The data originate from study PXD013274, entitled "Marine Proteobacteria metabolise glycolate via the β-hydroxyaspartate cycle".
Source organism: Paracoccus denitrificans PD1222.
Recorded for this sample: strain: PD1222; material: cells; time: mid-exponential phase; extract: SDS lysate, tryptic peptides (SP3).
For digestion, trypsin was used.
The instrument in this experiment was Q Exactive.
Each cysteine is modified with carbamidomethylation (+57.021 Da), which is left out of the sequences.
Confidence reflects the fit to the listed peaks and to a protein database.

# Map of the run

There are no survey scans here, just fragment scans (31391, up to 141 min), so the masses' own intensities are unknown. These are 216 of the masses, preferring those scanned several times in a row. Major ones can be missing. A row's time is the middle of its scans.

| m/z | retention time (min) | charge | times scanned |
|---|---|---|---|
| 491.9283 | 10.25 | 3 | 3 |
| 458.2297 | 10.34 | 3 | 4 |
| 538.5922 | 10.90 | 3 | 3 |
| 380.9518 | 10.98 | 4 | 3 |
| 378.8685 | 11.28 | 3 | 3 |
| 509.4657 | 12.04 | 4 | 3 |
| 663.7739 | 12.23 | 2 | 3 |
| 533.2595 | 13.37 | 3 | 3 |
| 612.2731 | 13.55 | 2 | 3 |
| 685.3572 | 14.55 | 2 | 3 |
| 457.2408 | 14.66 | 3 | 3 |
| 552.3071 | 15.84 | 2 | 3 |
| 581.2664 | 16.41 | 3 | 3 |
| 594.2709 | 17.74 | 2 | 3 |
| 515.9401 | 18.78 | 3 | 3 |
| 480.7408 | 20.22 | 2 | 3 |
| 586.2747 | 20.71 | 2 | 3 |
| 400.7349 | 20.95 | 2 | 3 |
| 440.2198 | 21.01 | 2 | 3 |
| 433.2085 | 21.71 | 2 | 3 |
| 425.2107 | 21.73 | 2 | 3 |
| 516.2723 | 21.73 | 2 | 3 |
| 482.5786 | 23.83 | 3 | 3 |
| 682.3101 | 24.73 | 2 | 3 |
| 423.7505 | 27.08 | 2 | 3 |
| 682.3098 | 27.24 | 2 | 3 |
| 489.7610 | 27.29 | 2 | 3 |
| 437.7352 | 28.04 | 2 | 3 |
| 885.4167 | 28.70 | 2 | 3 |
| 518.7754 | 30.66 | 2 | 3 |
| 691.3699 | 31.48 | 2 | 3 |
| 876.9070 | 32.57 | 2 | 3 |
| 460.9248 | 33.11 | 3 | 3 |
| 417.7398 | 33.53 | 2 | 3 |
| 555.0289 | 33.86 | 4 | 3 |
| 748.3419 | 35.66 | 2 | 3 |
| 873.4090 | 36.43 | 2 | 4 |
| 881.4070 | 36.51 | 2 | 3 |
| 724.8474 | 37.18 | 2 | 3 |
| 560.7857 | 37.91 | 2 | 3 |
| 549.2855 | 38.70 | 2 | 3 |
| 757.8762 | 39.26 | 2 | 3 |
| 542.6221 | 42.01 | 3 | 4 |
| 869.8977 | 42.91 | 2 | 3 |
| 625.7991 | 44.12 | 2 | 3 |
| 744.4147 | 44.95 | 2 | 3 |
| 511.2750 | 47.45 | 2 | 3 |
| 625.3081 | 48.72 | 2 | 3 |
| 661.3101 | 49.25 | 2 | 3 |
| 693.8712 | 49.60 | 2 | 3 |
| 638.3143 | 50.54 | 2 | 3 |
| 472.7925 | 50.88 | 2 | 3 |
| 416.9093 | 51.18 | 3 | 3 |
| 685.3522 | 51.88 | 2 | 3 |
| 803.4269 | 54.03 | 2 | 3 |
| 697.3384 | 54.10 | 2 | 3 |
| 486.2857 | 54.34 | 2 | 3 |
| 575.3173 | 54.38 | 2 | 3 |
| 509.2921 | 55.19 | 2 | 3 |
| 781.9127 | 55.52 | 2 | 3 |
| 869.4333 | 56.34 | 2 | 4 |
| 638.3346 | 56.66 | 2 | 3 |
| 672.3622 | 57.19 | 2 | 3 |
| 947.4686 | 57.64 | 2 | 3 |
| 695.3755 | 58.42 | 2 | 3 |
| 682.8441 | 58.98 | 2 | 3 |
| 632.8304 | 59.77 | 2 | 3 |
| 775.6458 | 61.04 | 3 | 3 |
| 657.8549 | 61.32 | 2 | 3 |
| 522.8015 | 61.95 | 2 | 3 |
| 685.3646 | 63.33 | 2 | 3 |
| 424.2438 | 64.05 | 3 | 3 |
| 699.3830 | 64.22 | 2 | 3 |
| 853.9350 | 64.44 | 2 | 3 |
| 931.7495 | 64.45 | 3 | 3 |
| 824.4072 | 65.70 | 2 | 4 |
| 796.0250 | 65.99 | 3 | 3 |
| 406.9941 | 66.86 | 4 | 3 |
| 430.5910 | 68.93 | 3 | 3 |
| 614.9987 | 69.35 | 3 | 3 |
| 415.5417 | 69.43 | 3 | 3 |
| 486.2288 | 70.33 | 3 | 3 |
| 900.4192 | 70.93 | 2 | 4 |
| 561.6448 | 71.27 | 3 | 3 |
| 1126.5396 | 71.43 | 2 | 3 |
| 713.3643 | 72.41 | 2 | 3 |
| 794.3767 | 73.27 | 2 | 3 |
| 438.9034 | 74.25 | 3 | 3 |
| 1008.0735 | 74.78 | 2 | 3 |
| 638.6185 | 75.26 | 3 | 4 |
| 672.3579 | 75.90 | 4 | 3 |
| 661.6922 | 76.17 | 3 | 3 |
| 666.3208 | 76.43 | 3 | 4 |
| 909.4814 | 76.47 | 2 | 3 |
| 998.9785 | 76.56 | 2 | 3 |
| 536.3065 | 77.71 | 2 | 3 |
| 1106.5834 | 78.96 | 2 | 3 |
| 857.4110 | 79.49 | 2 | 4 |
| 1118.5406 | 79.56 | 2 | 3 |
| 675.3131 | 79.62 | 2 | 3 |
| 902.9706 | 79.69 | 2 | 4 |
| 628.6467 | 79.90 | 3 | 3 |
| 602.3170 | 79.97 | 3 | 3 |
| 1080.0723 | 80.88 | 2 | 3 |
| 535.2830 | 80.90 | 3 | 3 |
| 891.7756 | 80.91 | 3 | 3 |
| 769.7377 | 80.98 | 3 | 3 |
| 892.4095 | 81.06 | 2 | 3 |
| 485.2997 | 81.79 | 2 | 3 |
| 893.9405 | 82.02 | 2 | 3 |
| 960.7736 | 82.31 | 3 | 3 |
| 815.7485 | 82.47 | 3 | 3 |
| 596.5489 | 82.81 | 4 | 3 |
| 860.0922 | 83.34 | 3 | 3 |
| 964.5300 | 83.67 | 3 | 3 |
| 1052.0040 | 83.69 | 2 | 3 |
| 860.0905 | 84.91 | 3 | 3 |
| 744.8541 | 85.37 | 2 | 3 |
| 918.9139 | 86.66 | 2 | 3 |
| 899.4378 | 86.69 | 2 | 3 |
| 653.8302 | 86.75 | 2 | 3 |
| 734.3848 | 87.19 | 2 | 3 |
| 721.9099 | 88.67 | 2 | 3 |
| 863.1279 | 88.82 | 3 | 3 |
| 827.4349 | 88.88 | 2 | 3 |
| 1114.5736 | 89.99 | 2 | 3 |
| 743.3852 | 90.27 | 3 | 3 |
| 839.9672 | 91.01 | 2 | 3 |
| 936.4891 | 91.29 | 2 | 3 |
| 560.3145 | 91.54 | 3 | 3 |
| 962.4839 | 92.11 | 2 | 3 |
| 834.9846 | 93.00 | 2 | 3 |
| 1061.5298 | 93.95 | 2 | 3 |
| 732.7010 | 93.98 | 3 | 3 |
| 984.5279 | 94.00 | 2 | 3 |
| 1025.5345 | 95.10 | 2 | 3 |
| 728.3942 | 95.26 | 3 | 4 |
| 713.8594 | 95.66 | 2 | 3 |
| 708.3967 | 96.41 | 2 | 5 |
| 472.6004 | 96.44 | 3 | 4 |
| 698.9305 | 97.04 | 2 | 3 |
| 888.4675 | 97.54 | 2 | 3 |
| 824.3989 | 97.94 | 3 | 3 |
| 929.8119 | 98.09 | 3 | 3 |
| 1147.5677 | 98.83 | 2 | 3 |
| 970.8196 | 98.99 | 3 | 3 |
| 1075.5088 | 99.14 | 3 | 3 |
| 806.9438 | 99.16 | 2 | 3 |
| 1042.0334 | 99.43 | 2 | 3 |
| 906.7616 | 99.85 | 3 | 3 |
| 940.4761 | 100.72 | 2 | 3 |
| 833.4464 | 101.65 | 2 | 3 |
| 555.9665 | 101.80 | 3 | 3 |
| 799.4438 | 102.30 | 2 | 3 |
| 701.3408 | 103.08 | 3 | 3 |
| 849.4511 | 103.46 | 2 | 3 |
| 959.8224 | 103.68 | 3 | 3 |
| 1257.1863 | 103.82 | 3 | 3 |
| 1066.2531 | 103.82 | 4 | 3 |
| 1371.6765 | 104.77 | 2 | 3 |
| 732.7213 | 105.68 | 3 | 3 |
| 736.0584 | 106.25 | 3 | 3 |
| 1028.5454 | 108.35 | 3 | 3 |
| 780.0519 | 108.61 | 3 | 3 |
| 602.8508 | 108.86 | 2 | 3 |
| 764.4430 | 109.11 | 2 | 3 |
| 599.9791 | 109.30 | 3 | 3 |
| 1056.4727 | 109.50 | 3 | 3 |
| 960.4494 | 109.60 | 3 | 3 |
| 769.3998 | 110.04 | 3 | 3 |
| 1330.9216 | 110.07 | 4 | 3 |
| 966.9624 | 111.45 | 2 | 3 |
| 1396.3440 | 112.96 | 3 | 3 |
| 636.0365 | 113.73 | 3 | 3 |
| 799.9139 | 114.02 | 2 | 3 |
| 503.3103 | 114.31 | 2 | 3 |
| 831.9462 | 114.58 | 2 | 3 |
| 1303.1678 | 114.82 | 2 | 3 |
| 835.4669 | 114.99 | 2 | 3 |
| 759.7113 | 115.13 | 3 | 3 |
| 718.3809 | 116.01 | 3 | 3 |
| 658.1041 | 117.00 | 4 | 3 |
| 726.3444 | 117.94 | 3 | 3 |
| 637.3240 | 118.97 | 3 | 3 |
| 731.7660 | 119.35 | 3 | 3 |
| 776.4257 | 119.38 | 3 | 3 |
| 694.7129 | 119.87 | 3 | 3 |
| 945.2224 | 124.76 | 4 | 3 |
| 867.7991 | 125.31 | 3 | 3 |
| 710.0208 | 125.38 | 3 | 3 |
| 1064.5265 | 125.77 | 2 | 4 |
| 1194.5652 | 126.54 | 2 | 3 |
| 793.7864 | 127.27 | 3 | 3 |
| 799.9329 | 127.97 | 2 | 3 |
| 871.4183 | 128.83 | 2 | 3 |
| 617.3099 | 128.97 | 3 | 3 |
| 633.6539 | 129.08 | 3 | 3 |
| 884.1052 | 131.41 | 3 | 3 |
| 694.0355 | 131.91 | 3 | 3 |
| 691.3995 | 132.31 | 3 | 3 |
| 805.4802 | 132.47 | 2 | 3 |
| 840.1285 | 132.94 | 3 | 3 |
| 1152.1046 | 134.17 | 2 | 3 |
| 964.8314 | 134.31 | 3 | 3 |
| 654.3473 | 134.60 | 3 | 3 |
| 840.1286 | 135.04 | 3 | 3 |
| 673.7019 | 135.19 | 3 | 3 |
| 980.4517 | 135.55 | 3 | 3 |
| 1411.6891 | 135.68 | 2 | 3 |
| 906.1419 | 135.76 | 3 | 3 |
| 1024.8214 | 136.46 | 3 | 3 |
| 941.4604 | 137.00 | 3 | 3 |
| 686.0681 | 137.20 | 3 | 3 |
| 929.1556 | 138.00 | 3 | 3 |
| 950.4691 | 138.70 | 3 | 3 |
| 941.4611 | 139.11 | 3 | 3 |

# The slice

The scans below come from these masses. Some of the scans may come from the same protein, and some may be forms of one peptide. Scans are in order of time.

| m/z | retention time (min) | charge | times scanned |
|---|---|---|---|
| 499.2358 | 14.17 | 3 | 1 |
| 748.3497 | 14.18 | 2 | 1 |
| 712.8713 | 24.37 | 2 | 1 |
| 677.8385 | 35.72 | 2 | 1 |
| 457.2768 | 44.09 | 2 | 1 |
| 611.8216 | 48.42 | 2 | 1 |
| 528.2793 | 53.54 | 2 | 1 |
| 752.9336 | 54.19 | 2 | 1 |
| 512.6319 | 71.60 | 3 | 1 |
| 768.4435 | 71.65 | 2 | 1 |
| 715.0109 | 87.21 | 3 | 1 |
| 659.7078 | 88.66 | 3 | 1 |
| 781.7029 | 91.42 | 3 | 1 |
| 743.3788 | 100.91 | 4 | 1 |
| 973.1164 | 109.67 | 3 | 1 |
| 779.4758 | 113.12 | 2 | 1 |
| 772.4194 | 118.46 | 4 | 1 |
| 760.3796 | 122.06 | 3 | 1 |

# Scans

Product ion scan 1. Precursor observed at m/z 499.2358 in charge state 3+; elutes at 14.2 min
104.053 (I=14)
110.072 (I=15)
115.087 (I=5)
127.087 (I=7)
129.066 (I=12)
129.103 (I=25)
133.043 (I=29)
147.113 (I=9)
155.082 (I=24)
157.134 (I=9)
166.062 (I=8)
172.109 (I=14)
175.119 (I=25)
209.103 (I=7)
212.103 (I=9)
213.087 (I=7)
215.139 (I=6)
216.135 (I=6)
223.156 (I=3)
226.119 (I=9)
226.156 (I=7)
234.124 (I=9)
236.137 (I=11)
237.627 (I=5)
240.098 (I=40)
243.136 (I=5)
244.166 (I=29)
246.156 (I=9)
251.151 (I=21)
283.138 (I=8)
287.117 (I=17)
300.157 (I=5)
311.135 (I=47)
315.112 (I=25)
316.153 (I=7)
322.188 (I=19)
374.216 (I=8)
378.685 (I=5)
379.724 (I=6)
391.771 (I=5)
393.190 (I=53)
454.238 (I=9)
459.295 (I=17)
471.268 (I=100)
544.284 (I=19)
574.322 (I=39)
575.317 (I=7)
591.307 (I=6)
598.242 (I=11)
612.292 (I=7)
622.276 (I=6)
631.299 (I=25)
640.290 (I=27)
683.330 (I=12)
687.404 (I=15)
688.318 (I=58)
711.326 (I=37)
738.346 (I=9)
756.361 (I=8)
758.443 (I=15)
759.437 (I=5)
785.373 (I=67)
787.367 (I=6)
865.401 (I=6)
Annotation: y4 471.268 | y7 785.373 | y6 688.318 | y7++ 393.190 | b7 711.326 | C(cam) immonium 133.043 | b6 640.290 | y1 175.119 | y5 631.299 | internal-PGC 315.112 | internal-PG 155.082 | b2 251.151 | b3 322.188 | H immonium 110.072 | a7 683.330 | internal-GA 129.066 | y4++ 236.137 | y2 246.156 | internal-PQ 226.119 | y4-NH3 454.238 | y3 374.216 | y5++ 316.153 | internal-HA 209.103 | a6 612.292 | internal-PG-CO 127.087 | b6-H2O 622.276 | b9 865.401 | a2 223.156
Putative peptide: IHACTGAPGCPQAR
P(correct): 0.99
From: Precorrin-3B synthase (Pden_2533, A1B526)

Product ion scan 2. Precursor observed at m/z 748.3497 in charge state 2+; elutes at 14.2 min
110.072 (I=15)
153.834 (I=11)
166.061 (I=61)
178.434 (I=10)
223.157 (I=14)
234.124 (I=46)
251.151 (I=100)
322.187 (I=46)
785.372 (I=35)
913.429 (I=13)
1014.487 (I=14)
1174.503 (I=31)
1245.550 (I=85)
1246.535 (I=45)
The same neutral mass as scan 1, in a different charge state and at about the same time. The peaks in common include scan 1's b2, b3 and y7.
Annotation: b2 251.151 | y12 1245.550 | b3 322.187 | y7 785.372 | y11 1174.503 | H immonium 110.072 | y10 1014.487 | a2 223.157 | y9 913.429
Putative peptide: IHACTGAPGCPQAR
P(correct): 0.90
From: Precorrin-3B synthase (Pden_2533, A1B526)

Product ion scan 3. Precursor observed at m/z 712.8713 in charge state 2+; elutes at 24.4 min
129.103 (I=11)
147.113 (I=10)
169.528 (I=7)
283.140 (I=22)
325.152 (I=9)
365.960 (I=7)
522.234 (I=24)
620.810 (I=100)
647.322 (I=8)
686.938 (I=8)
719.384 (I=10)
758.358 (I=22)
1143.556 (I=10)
Annotation: y12++ 620.810 | y5 522.234 | internal-PGQ 283.140 | y7 758.358 | y1-H2O 129.103 | y1 147.113 | y11 1143.556 | y13-H2O++ 647.322
Putative peptide: LAPGQSLHVSGCAK
P(correct): 0.90
From: Precorrin-3B synthase (Pden_2533, A1B526)

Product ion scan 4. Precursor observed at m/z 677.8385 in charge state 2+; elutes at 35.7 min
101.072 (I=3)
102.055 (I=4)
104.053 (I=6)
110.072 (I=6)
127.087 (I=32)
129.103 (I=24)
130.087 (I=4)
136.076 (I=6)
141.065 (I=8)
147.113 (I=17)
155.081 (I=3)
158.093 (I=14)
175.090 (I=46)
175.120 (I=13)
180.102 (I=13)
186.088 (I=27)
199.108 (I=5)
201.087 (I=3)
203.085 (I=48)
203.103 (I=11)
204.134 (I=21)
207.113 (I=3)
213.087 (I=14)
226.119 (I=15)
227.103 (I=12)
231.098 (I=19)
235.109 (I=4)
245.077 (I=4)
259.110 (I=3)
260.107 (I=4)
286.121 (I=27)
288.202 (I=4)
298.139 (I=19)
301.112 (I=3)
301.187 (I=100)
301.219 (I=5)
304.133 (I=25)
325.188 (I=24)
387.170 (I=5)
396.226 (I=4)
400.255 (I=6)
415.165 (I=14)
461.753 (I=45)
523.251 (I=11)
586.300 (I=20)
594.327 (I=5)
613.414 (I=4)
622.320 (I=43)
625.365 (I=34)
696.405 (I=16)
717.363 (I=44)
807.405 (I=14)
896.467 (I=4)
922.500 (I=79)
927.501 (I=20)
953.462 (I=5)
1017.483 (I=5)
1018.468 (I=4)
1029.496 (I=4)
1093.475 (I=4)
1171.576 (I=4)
Annotation: y3 301.187 | y9 922.500 | b2 203.085 | a2 175.090 | y9++ 461.753 | internal-PEAPQV 622.320 | y6 625.365 | internal-PG-CO 127.087 | b3-H2O 286.121 | b3 304.133 | internal-PQV 325.188 | y1-H2O 129.103 | y2 204.134 | internal-TE 231.098 | internal-PEA 298.139 | y1 147.113 | y7 696.405 | internal-PQ 226.119 | b4-H2O 415.165 | internal-TE-H2O 213.087 | internal-EP 227.103 | internal-PEAPQ 523.251 | internal-TE-CO 203.103 | M immonium 104.053 | y4 400.255 | internal-EP-CO 199.108 | y1-NH3 130.087 | internal-APQV 396.226 | E immonium 102.055 | internal-EA 201.087 | internal-PG 155.081 | Q immonium 101.072
Putative peptide: AMTEPEAPQVPGK
P(correct): 0.99
From: Precorrin-3B synthase (Pden_2533, A1B526)

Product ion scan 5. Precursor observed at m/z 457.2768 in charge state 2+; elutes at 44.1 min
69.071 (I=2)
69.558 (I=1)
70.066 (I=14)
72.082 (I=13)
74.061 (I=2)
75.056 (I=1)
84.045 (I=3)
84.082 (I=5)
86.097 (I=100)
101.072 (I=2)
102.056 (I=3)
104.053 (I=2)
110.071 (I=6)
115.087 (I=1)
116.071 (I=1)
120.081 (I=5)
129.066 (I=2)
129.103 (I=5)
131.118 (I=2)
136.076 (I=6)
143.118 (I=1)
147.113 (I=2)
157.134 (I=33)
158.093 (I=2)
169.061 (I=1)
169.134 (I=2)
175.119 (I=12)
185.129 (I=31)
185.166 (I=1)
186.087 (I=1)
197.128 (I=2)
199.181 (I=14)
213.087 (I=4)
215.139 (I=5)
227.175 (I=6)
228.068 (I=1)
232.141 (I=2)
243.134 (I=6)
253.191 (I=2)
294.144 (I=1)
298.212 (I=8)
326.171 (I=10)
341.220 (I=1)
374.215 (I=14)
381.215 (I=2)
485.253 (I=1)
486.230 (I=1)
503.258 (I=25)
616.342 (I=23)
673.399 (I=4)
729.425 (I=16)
Annotation: L/I immonium 86.097 | a2 157.134 | b2 185.129 | y5 503.258 | y6 616.342 | y7 729.425 | internal-LL-CO 199.181 | y4 374.215 | y1 175.119 | b3 298.212 | internal-IE 243.134 | internal-LL 227.175 | internal-IE-CO 215.139 | E immonium 102.056 | E-H2O immonium 84.045 | internal-GA 129.066 | internal-GA-CO 101.072 | y1-NH3 158.093 | y5-NH3 486.230
Putative peptide: ALLIEGAAR
P(correct): 0.99
From: Precorrin-3B synthase (Pden_2533, A1B526)

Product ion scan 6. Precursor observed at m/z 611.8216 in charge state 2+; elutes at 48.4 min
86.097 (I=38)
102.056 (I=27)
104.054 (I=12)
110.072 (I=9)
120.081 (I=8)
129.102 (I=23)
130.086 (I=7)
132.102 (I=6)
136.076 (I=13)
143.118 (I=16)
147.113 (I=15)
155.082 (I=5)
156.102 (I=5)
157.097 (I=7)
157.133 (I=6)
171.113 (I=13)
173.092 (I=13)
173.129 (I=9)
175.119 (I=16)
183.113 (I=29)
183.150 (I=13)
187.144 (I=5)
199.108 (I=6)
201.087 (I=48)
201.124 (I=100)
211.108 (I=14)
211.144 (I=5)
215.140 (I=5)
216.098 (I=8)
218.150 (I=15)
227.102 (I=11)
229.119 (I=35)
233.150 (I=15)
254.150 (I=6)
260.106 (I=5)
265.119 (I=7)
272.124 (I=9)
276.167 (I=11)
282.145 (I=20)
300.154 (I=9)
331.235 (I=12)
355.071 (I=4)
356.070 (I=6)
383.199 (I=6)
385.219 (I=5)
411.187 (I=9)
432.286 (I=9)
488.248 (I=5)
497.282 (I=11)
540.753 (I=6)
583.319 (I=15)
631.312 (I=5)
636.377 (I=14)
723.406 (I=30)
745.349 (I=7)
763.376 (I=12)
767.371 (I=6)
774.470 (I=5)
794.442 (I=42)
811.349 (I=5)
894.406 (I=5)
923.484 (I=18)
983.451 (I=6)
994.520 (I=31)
Annotation: a2 201.124 | internal-AE 201.087 | y8 794.442 | L/I immonium 86.097 | b2 229.119 | y10 994.520 | y7 723.406 | a1 102.056 | y1-H2O 129.102 | b3-H2O 282.145 | y9 923.484 | internal-VA-CO 143.118 | y1 147.113 | y2 218.150 | y6 636.377 | b2-H2O 211.108 | internal-AE-CO 173.092 | internal-VA 171.113 | y3 331.235 | y4 432.286 | b3 300.154 | internal-AEA 272.124 | b4-H2O 411.187 | internal-ASG 216.098 | F immonium 120.081 | y1-NH3 130.086 | internal-TL-CO 187.144 | internal-TL 215.140
Putative peptide: EVAEASGFTLAK
P(correct): 0.99
From: Ribonuclease R (rnr, A1B5Z3)

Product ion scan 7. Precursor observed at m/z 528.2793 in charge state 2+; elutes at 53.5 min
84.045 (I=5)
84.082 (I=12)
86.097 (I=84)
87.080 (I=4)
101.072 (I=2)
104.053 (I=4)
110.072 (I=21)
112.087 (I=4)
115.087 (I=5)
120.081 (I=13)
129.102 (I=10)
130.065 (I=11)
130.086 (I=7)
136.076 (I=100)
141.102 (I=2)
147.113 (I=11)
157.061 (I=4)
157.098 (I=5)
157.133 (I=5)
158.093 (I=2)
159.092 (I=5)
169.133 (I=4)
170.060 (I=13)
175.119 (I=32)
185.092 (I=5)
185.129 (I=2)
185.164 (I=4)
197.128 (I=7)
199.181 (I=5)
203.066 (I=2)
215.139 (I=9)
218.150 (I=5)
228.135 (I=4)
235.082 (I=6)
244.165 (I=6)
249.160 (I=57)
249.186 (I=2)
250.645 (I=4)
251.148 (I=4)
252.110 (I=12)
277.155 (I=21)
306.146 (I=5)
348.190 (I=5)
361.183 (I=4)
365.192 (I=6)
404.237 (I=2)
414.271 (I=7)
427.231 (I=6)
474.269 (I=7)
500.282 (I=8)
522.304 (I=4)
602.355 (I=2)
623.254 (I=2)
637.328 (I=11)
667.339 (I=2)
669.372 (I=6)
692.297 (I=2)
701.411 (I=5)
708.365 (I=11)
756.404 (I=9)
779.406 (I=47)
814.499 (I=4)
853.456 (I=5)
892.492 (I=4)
Annotation: Y immonium 136.076 | L/I immonium 86.097 | a2 249.160 | y7 779.406 | y1 175.119 | b2 277.155 | y6 708.365 | y5 637.328 | y4 474.269 | b3 348.190 | internal-LA-CO 157.133 | internal-AAY 306.146 | y3 361.183 | y8 892.492 | R-NH3 immonium 112.087 | internal-LA 185.129 | y1-NH3 158.093
Putative peptide: YLAAYLADR
P(correct): 0.99
From: Ribonuclease R (rnr, A1B5Z3)

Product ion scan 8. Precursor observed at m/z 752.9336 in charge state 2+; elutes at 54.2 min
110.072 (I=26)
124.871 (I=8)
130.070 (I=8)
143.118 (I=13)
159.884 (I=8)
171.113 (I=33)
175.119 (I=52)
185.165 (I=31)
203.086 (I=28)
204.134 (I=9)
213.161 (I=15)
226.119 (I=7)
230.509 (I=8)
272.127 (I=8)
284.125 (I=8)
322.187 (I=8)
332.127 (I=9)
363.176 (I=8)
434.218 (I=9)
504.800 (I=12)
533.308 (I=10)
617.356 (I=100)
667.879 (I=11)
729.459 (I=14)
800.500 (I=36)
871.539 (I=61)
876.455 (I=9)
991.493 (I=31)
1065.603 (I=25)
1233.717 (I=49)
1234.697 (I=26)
Annotation: y13++ 617.356 | y9 871.539 | y1 175.119 | y13 1233.717 | y8 800.500 | b2 171.113 | H immonium 110.072 | y11 1065.603 | y7 729.459 | a2 143.118 | y10++ 504.800 | y14++ 667.879 | y11++ 533.308 | internal-PAGH 363.176 | internal-PAG 226.119
Putative peptide: GLTPAGHAASVAILAR
P(correct): 0.99
From: Precorrin-3B synthase (Pden_2533, A1B526)

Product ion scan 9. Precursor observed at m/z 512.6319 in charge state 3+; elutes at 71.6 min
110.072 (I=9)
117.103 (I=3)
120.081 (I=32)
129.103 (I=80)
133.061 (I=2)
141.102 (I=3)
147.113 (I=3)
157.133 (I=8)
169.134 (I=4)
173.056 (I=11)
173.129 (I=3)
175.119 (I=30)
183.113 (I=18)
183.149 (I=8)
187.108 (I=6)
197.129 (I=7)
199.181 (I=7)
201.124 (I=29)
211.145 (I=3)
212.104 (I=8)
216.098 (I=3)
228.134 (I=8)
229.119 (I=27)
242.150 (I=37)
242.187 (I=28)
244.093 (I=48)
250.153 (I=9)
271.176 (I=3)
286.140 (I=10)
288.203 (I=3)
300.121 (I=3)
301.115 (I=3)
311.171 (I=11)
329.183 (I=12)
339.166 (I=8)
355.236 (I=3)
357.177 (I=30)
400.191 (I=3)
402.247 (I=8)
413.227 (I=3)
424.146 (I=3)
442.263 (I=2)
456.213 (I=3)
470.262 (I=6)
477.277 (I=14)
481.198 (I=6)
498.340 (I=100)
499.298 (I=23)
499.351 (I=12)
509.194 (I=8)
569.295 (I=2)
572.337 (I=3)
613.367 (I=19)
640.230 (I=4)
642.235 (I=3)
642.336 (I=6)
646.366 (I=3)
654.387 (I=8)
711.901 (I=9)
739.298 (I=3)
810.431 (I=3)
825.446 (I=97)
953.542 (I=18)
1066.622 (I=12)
Annotation: y4 498.340 | y7 825.446 | internal-DGA 244.093 | internal-GAI 242.150 | y1 175.119 | b4 357.177 | a2 201.124 | internal-LK 242.187 | b2 229.119 | y5 613.367 | y8 953.542 | y8++ 477.277 | y9 1066.622 | a4 329.183 | internal-DG 173.056 | b3 286.140 | y13++ 711.901 | y12++ 654.387 | b4-H2O 339.166 | internal-PL-CO 183.149 | b5 470.262 | internal-GAIL 355.236 | y2-NH3 271.176 | internal-PL 211.145 | internal-KPDD 456.213 | y7++ 413.227 | y2 288.203 | a5 442.263
Putative peptide: IDGAILKPDDPLLR
P(correct): 0.99
From: Precorrin-3B synthase (Pden_2533, A1B526)

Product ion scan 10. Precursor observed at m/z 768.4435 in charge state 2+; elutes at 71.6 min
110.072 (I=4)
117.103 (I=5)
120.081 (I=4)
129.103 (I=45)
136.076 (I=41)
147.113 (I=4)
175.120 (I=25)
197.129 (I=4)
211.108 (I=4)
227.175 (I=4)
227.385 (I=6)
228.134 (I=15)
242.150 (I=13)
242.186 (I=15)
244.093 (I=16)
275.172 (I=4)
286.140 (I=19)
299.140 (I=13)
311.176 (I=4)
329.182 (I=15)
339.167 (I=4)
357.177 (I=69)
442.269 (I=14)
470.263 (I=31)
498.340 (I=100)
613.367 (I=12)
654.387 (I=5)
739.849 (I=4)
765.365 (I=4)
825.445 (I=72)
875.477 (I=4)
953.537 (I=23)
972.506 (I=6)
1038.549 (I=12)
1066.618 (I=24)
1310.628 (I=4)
Same neutral mass as scan 9, at another charge and at about the same time. Recurring here: that scan's b5, y1, y4, y5, y7, y8, y9 and y12++.
Annotation: y4 498.340 | y7 825.445 | b4 357.177 | b5 470.263 | y1 175.120 | y9 1066.618 | y8 953.537 | b3 286.140 | internal-DGA 244.093 | a4 329.182 | internal-LK 242.186 | a5 442.269 | internal-GAI 242.150 | b10 1038.549 | y5 613.367 | y12++ 654.387 | b4-H2O 339.167 | b2-H2O 211.108 | internal-IL 227.175
Putative peptide: IDGAILKPDDPLLR
P(correct): 0.99
From: Precorrin-3B synthase (Pden_2533, A1B526)

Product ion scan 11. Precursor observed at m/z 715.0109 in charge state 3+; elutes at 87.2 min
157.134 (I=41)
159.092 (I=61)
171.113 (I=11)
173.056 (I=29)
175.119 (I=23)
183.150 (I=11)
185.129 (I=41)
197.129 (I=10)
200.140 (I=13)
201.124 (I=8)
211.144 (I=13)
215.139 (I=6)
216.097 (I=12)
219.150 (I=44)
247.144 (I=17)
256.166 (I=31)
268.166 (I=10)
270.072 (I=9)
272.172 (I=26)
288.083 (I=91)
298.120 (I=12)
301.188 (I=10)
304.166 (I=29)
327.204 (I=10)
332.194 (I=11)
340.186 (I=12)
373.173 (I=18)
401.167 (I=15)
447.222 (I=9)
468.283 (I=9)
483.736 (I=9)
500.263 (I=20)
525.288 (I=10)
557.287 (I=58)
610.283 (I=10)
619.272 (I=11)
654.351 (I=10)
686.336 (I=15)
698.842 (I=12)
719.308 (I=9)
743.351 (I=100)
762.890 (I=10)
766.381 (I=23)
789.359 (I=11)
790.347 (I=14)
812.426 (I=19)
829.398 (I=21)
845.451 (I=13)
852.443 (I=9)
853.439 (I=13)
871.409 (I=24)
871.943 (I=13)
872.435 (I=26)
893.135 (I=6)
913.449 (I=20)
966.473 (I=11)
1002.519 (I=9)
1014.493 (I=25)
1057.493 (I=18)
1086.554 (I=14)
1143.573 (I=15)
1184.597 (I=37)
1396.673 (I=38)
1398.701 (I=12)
Annotation: y7 743.351 | b3 288.083 | W immonium 159.092 | y5 557.287 | y12 1396.673 | b2 173.056 | y2 272.172 | y18++ 1014.493 | y8 871.409 | y1 175.119 | y4 500.263 | a4 373.173 | y9 1057.493 | y6 686.336 | b4 401.167 | b10 1086.554 | internal-AK 200.140 | internal-PL 211.144 | y15++ 871.943 | y12++ 698.842 | internal-PLE 340.186 | b6 619.272 | internal-PL-CO 183.150 | y13++ 762.890 | internal-KPLE 468.283 | b3-H2O 270.072 | internal-DIFA 447.222
Putative peptide: DGDIFAKPLEWQGEGPMPR
P(correct): 0.99
From: Ribonuclease R (rnr, A1B5Z3)

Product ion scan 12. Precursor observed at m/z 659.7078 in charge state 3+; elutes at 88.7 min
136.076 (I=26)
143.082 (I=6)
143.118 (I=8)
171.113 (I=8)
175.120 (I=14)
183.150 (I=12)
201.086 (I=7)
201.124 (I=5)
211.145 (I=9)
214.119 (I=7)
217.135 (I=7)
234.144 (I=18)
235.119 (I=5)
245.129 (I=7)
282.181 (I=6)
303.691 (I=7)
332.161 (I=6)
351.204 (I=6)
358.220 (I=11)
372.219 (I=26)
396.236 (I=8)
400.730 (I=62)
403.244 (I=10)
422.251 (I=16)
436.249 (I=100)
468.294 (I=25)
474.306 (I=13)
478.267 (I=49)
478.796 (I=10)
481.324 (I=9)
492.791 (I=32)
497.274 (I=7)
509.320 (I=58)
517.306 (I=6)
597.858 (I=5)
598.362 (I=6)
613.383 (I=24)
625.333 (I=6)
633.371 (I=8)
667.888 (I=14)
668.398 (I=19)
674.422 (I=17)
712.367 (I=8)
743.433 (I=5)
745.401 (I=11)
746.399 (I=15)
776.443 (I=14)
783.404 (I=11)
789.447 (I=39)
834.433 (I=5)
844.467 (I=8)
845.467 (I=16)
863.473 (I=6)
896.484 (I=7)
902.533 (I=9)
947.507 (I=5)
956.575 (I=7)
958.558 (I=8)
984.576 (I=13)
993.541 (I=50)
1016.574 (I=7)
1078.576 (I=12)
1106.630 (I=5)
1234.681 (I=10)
Annotation: b9++ 436.249 | b8++ 400.730 | b5 509.320 | y9 993.541 | y4 478.267 | b10++ 492.791 | b7++ 372.219 | y2 234.144 | b14-H2O++ 667.888 | b10 984.576 | internal-LP-CO 183.150 | y7 783.404 | y12 1234.681 | internal-LP 211.145 | a5 481.324 | y6 712.367 | b4 396.236 | y9++ 497.274 | a10 956.575 | internal-FP-CO 217.135 | y8 896.484 | internal-FP 245.129 | b6++ 303.691 | y5 625.333 | internal-PAL 282.181 | internal-SFP 332.161 | b12++ isotope 598.362 | y10 1106.630 | internal-PH 235.119 | b7 743.433 | b12++ 597.858
Putative peptide: RAPALPHGALPLASFPFSK
P(correct): 0.99
From: Precorrin-3B synthase (Pden_2533, A1B526)
Looks chimeric with: AAAEAMGSVDILVNNAGITR, 3+, precursor 658.34. Ions: b2 143.082 | y1 175.120 | b3 214.119 | y5 517.306 | y7 745.401 | y8 844.467

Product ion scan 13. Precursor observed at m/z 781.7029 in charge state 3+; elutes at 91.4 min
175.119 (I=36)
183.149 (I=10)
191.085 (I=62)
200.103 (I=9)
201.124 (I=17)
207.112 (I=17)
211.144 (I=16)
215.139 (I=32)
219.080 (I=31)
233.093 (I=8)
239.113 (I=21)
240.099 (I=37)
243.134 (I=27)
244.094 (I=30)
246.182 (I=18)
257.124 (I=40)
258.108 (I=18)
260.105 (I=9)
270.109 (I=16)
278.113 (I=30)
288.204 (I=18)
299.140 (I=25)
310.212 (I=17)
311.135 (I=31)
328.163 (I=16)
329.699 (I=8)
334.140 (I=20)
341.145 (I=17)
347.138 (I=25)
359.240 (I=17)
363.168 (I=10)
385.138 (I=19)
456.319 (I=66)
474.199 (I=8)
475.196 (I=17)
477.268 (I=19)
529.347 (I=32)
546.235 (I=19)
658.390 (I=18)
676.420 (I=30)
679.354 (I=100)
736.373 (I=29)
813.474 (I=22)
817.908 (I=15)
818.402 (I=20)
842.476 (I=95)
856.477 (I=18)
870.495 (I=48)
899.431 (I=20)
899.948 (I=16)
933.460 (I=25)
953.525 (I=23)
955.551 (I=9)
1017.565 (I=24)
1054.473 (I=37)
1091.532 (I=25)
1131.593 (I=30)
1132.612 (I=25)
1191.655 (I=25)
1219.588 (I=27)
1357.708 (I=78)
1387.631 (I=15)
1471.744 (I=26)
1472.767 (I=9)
Annotation: y12++ 679.354 | y12 1357.708 | a2 191.085 | y8 870.495 | internal-QQ 257.124 | y1 175.119 | y5 529.347 | b2 219.080 | y6 676.420 | internal-EN 244.094 | internal-YN 278.113 | y13++ 736.373 | y13 1471.744 | b3 347.138 | y9 1017.565 | y7 813.474 | y14++ isotope 818.402 | y15++ 899.431 | b5 546.235 | y2 288.204 | internal-NPE 341.145 | b4 475.196 | y3 359.240 | internal-QQA 328.163 | y14++ 817.908 | internal-QAY 363.168 | internal-MQ 260.105 | internal-QA 200.103
Putative peptide: SMQQAYYNPENFGHFGLALR
P(correct): 0.99
From: Ribonuclease R (rnr, A1B5Z3)

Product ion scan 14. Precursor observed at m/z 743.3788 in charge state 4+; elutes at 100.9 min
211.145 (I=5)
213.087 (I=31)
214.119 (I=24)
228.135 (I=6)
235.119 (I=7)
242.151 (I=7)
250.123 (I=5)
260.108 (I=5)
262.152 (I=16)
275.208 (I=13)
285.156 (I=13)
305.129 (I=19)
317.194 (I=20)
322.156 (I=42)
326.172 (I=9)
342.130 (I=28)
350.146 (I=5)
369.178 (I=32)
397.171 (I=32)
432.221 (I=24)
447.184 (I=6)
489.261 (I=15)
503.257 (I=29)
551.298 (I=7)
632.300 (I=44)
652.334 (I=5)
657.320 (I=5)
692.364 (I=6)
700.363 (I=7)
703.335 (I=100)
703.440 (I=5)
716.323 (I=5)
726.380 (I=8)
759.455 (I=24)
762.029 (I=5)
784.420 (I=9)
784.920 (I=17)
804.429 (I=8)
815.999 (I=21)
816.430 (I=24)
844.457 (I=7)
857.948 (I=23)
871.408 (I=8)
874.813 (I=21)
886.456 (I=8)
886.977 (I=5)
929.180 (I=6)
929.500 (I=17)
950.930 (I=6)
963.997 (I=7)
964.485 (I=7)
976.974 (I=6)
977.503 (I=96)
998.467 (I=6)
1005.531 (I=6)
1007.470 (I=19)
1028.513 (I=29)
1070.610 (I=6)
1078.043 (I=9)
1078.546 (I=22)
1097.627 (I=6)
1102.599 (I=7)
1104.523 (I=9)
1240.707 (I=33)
Annotation: y7 703.335 | y6 632.300 | b12 1240.707 | y5 503.257 | b19++ 1028.513 | internal-PDE 342.130 | y8 816.430 | y4 432.221 | b16++ 857.948 | b20++ isotope 1078.546 | y3 317.194 | internal-IPD 326.172 | b20++ 1078.043 | b15++ 784.420 | b18++ 963.997 | b10 1070.610
Putative peptide: AVSLIAIHQHGIPDDFPDEVIAEADAAR
P(correct): 0.90
From: Ribonuclease R (rnr, A1B5Z3)

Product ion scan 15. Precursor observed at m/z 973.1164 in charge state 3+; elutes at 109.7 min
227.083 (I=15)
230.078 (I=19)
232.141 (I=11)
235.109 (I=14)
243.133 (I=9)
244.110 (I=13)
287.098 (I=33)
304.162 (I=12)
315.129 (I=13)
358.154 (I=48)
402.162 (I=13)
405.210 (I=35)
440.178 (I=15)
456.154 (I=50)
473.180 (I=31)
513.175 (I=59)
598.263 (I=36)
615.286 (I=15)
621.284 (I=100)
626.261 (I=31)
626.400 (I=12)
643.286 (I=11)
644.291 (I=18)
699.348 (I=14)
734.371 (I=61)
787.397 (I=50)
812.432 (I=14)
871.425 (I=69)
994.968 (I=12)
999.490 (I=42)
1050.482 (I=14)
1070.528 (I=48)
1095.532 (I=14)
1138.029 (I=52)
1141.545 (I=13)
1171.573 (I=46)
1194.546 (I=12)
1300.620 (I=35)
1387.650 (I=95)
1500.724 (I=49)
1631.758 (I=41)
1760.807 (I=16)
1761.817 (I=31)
Annotation: y5 621.284 | y12 1387.650 | y7 871.425 | y6 734.371 | b5-NH3 513.175 | y20++ 1138.029 | b4-NH3 456.154 | y13 1500.724 | b3 358.154 | y9 1070.528 | y10 1171.573 | y8 999.490 | y14 1631.758 | y11 1300.620 | y3 405.210 | internal-GND 287.098 | b4 473.180 | b6-NH3 626.261 | y15 isotope 1761.817 | internal-ND 230.078 | y15 1760.807 | y18-NH3++ 1050.482 | internal-SAQD 402.162 | internal-AQD 315.129 | b2 244.110 | y17++ 994.968 | y2 304.162 | b6 643.286 | internal-IE 243.133
Putative peptide: WGNDGLSAQDIEMLSETAQHISETER
P(correct): 0.99
From: Ribonuclease R (rnr, A1B5Z3)

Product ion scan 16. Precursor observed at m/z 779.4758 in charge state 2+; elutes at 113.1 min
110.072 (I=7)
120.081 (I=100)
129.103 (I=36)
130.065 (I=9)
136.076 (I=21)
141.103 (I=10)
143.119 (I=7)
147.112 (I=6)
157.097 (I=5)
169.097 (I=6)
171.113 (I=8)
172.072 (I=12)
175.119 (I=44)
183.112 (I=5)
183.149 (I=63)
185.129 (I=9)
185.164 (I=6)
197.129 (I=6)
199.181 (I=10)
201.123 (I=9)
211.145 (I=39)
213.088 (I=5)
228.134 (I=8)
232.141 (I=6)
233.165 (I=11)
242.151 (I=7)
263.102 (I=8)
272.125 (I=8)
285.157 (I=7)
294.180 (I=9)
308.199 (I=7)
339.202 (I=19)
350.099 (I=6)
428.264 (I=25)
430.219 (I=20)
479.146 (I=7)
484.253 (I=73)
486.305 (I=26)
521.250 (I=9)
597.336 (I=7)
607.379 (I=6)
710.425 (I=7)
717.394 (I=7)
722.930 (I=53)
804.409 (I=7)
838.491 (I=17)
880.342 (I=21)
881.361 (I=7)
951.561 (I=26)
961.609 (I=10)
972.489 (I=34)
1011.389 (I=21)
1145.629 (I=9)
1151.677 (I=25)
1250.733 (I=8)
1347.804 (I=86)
Annotation: y12 1347.804 | y4 484.253 | a2 183.149 | y13++ 722.930 | y1 175.119 | b2 211.145 | y8 951.561 | y10 1151.677 | y7 838.491 | b9 961.609 | internal-VT 201.123 | internal-PPV 294.180 | y11 1250.733 | b3 308.199 | y5 597.336 | y6 710.425 | internal-LQ 242.151 | b6 607.379 | internal-PV 197.129 | internal-PD 213.088 | internal-VT-H2O 183.112
Putative peptide: LPPVTVLQLLPPDR
P(correct): 0.99
From: Ribonuclease R (rnr, A1B5Z3)

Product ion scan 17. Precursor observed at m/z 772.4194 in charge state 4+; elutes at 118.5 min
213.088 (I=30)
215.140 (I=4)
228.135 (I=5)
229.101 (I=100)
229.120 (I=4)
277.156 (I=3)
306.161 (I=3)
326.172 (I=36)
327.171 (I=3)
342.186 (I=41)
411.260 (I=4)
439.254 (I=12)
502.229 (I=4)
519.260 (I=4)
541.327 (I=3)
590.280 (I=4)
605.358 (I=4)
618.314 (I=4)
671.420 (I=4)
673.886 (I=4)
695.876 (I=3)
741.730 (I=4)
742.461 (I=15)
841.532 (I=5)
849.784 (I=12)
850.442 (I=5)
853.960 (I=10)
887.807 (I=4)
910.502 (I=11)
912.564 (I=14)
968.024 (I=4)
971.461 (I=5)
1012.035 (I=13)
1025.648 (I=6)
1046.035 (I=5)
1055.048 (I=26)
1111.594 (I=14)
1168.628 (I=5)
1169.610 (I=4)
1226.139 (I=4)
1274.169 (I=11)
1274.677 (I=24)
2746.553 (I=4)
Annotation: internal-PML 342.186 | internal-LPD 326.172 | y19++ 1055.048 | y23++ isotope 1274.677 | y20++ 1111.594 | y23+++ 849.784 | internal-LPDI 439.254 | y16++ 910.502 | y23++ 1274.169 | y15++ 853.960 | y19-H2O++ 1046.035 | y17++ 968.024 | y11++ 605.358 | y12++ 673.886 | y10++ 541.327
Putative peptide: VVPMLPDILSSDLCSLHQGVDRPVIAVR
P(correct): 0.90
From: Ribonuclease R (rnr, A1B5Z3)

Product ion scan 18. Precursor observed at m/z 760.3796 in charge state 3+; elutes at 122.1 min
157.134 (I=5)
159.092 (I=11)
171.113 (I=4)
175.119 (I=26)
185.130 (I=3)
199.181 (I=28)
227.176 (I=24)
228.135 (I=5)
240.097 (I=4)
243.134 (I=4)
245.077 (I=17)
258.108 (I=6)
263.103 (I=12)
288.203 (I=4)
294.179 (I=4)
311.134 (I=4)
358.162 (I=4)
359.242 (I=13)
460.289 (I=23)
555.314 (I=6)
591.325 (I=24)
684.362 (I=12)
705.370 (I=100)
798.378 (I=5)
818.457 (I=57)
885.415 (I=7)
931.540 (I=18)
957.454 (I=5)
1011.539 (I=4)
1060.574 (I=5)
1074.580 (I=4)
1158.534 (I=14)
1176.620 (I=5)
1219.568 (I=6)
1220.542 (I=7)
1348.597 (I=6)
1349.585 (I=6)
Annotation: y6 705.370 | y7 818.457 | a2 199.181 | y1 175.119 | y5 591.325 | b2 227.176 | y4 460.289 | y8 931.540 | internal-DE 245.077 | y3 359.242 | b6 684.362 | internal-FD 263.103 | b5 555.314 | b12 1348.597 | internal-EQ 258.108 | b9 957.454 | y9 1060.574 | internal-IN 228.135 | internal-AL-CO 157.134 | internal-LE 243.134 | internal-DEL 358.162 | y2 288.203 | internal-EQ-H2O 240.097 | internal-AL 185.130
Putative peptide: LLEQAEGSEFDELINMTALR
P(correct): 0.99
From: Ribonuclease R (rnr, A1B5Z3)

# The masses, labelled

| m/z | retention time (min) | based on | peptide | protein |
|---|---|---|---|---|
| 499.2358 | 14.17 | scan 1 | IHACTGAPGCPQAR | Precorrin-3B synthase (A1B526) |
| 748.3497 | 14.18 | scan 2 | IHACTGAPGCPQAR | Precorrin-3B synthase (A1B526) |
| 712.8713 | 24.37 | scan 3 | LAPGQSLHVSGCAK | Precorrin-3B synthase (A1B526) |
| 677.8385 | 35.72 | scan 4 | AMTEPEAPQVPGK | Precorrin-3B synthase (A1B526) |
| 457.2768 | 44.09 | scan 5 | ALLIEGAAR | Precorrin-3B synthase (A1B526) |
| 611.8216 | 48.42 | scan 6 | EVAEASGFTLAK | rnr |
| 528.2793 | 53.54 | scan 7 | YLAAYLADR | rnr |
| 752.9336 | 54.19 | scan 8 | GLTPAGHAASVAILAR | Precorrin-3B synthase (A1B526) |
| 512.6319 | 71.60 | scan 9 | IDGAILKPDDPLLR | Precorrin-3B synthase (A1B526) |
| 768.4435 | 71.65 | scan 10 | IDGAILKPDDPLLR | Precorrin-3B synthase (A1B526) |
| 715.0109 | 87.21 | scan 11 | DGDIFAKPLEWQGEGPMPR | rnr |
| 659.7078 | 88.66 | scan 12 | RAPALPHGALPLASFPFSK | Precorrin-3B synthase (A1B526) |
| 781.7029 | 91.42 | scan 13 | SMQQAYYNPENFGHFGLALR | rnr |
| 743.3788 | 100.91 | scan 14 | AVSLIAIHQHGIPDDFPDEVIAEADAAR | rnr |
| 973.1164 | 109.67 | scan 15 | WGNDGLSAQDIEMLSETAQHISETER | rnr |
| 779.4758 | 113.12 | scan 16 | LPPVTVLQLLPPDR | rnr |
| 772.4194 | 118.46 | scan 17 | VVPMLPDILSSDLCSLHQGVDRPVIAVR | rnr |
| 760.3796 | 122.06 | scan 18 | LLEQAEGSEFDELINMTALR | rnr |

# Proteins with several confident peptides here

- Scans 1, 2, 3, 4, 5, 8, 9, 10 and 12: 7 peptides of Precorrin-3B synthase (Pden_2533, A1B526). These scans cover residues 65-80, 118-130, 206-224, 278-286, 289-316 and 330-343 of its 387 residues.
- Scans 6, 7, 11, 13, 14, 15, 16, 17 and 18: 9 peptides of Ribonuclease R (rnr, A1B5Z3). These scans cover residues 66-98, 219-246, 322-349, 491-502, 514-553, 580-605 and 618-626 of its 754 residues.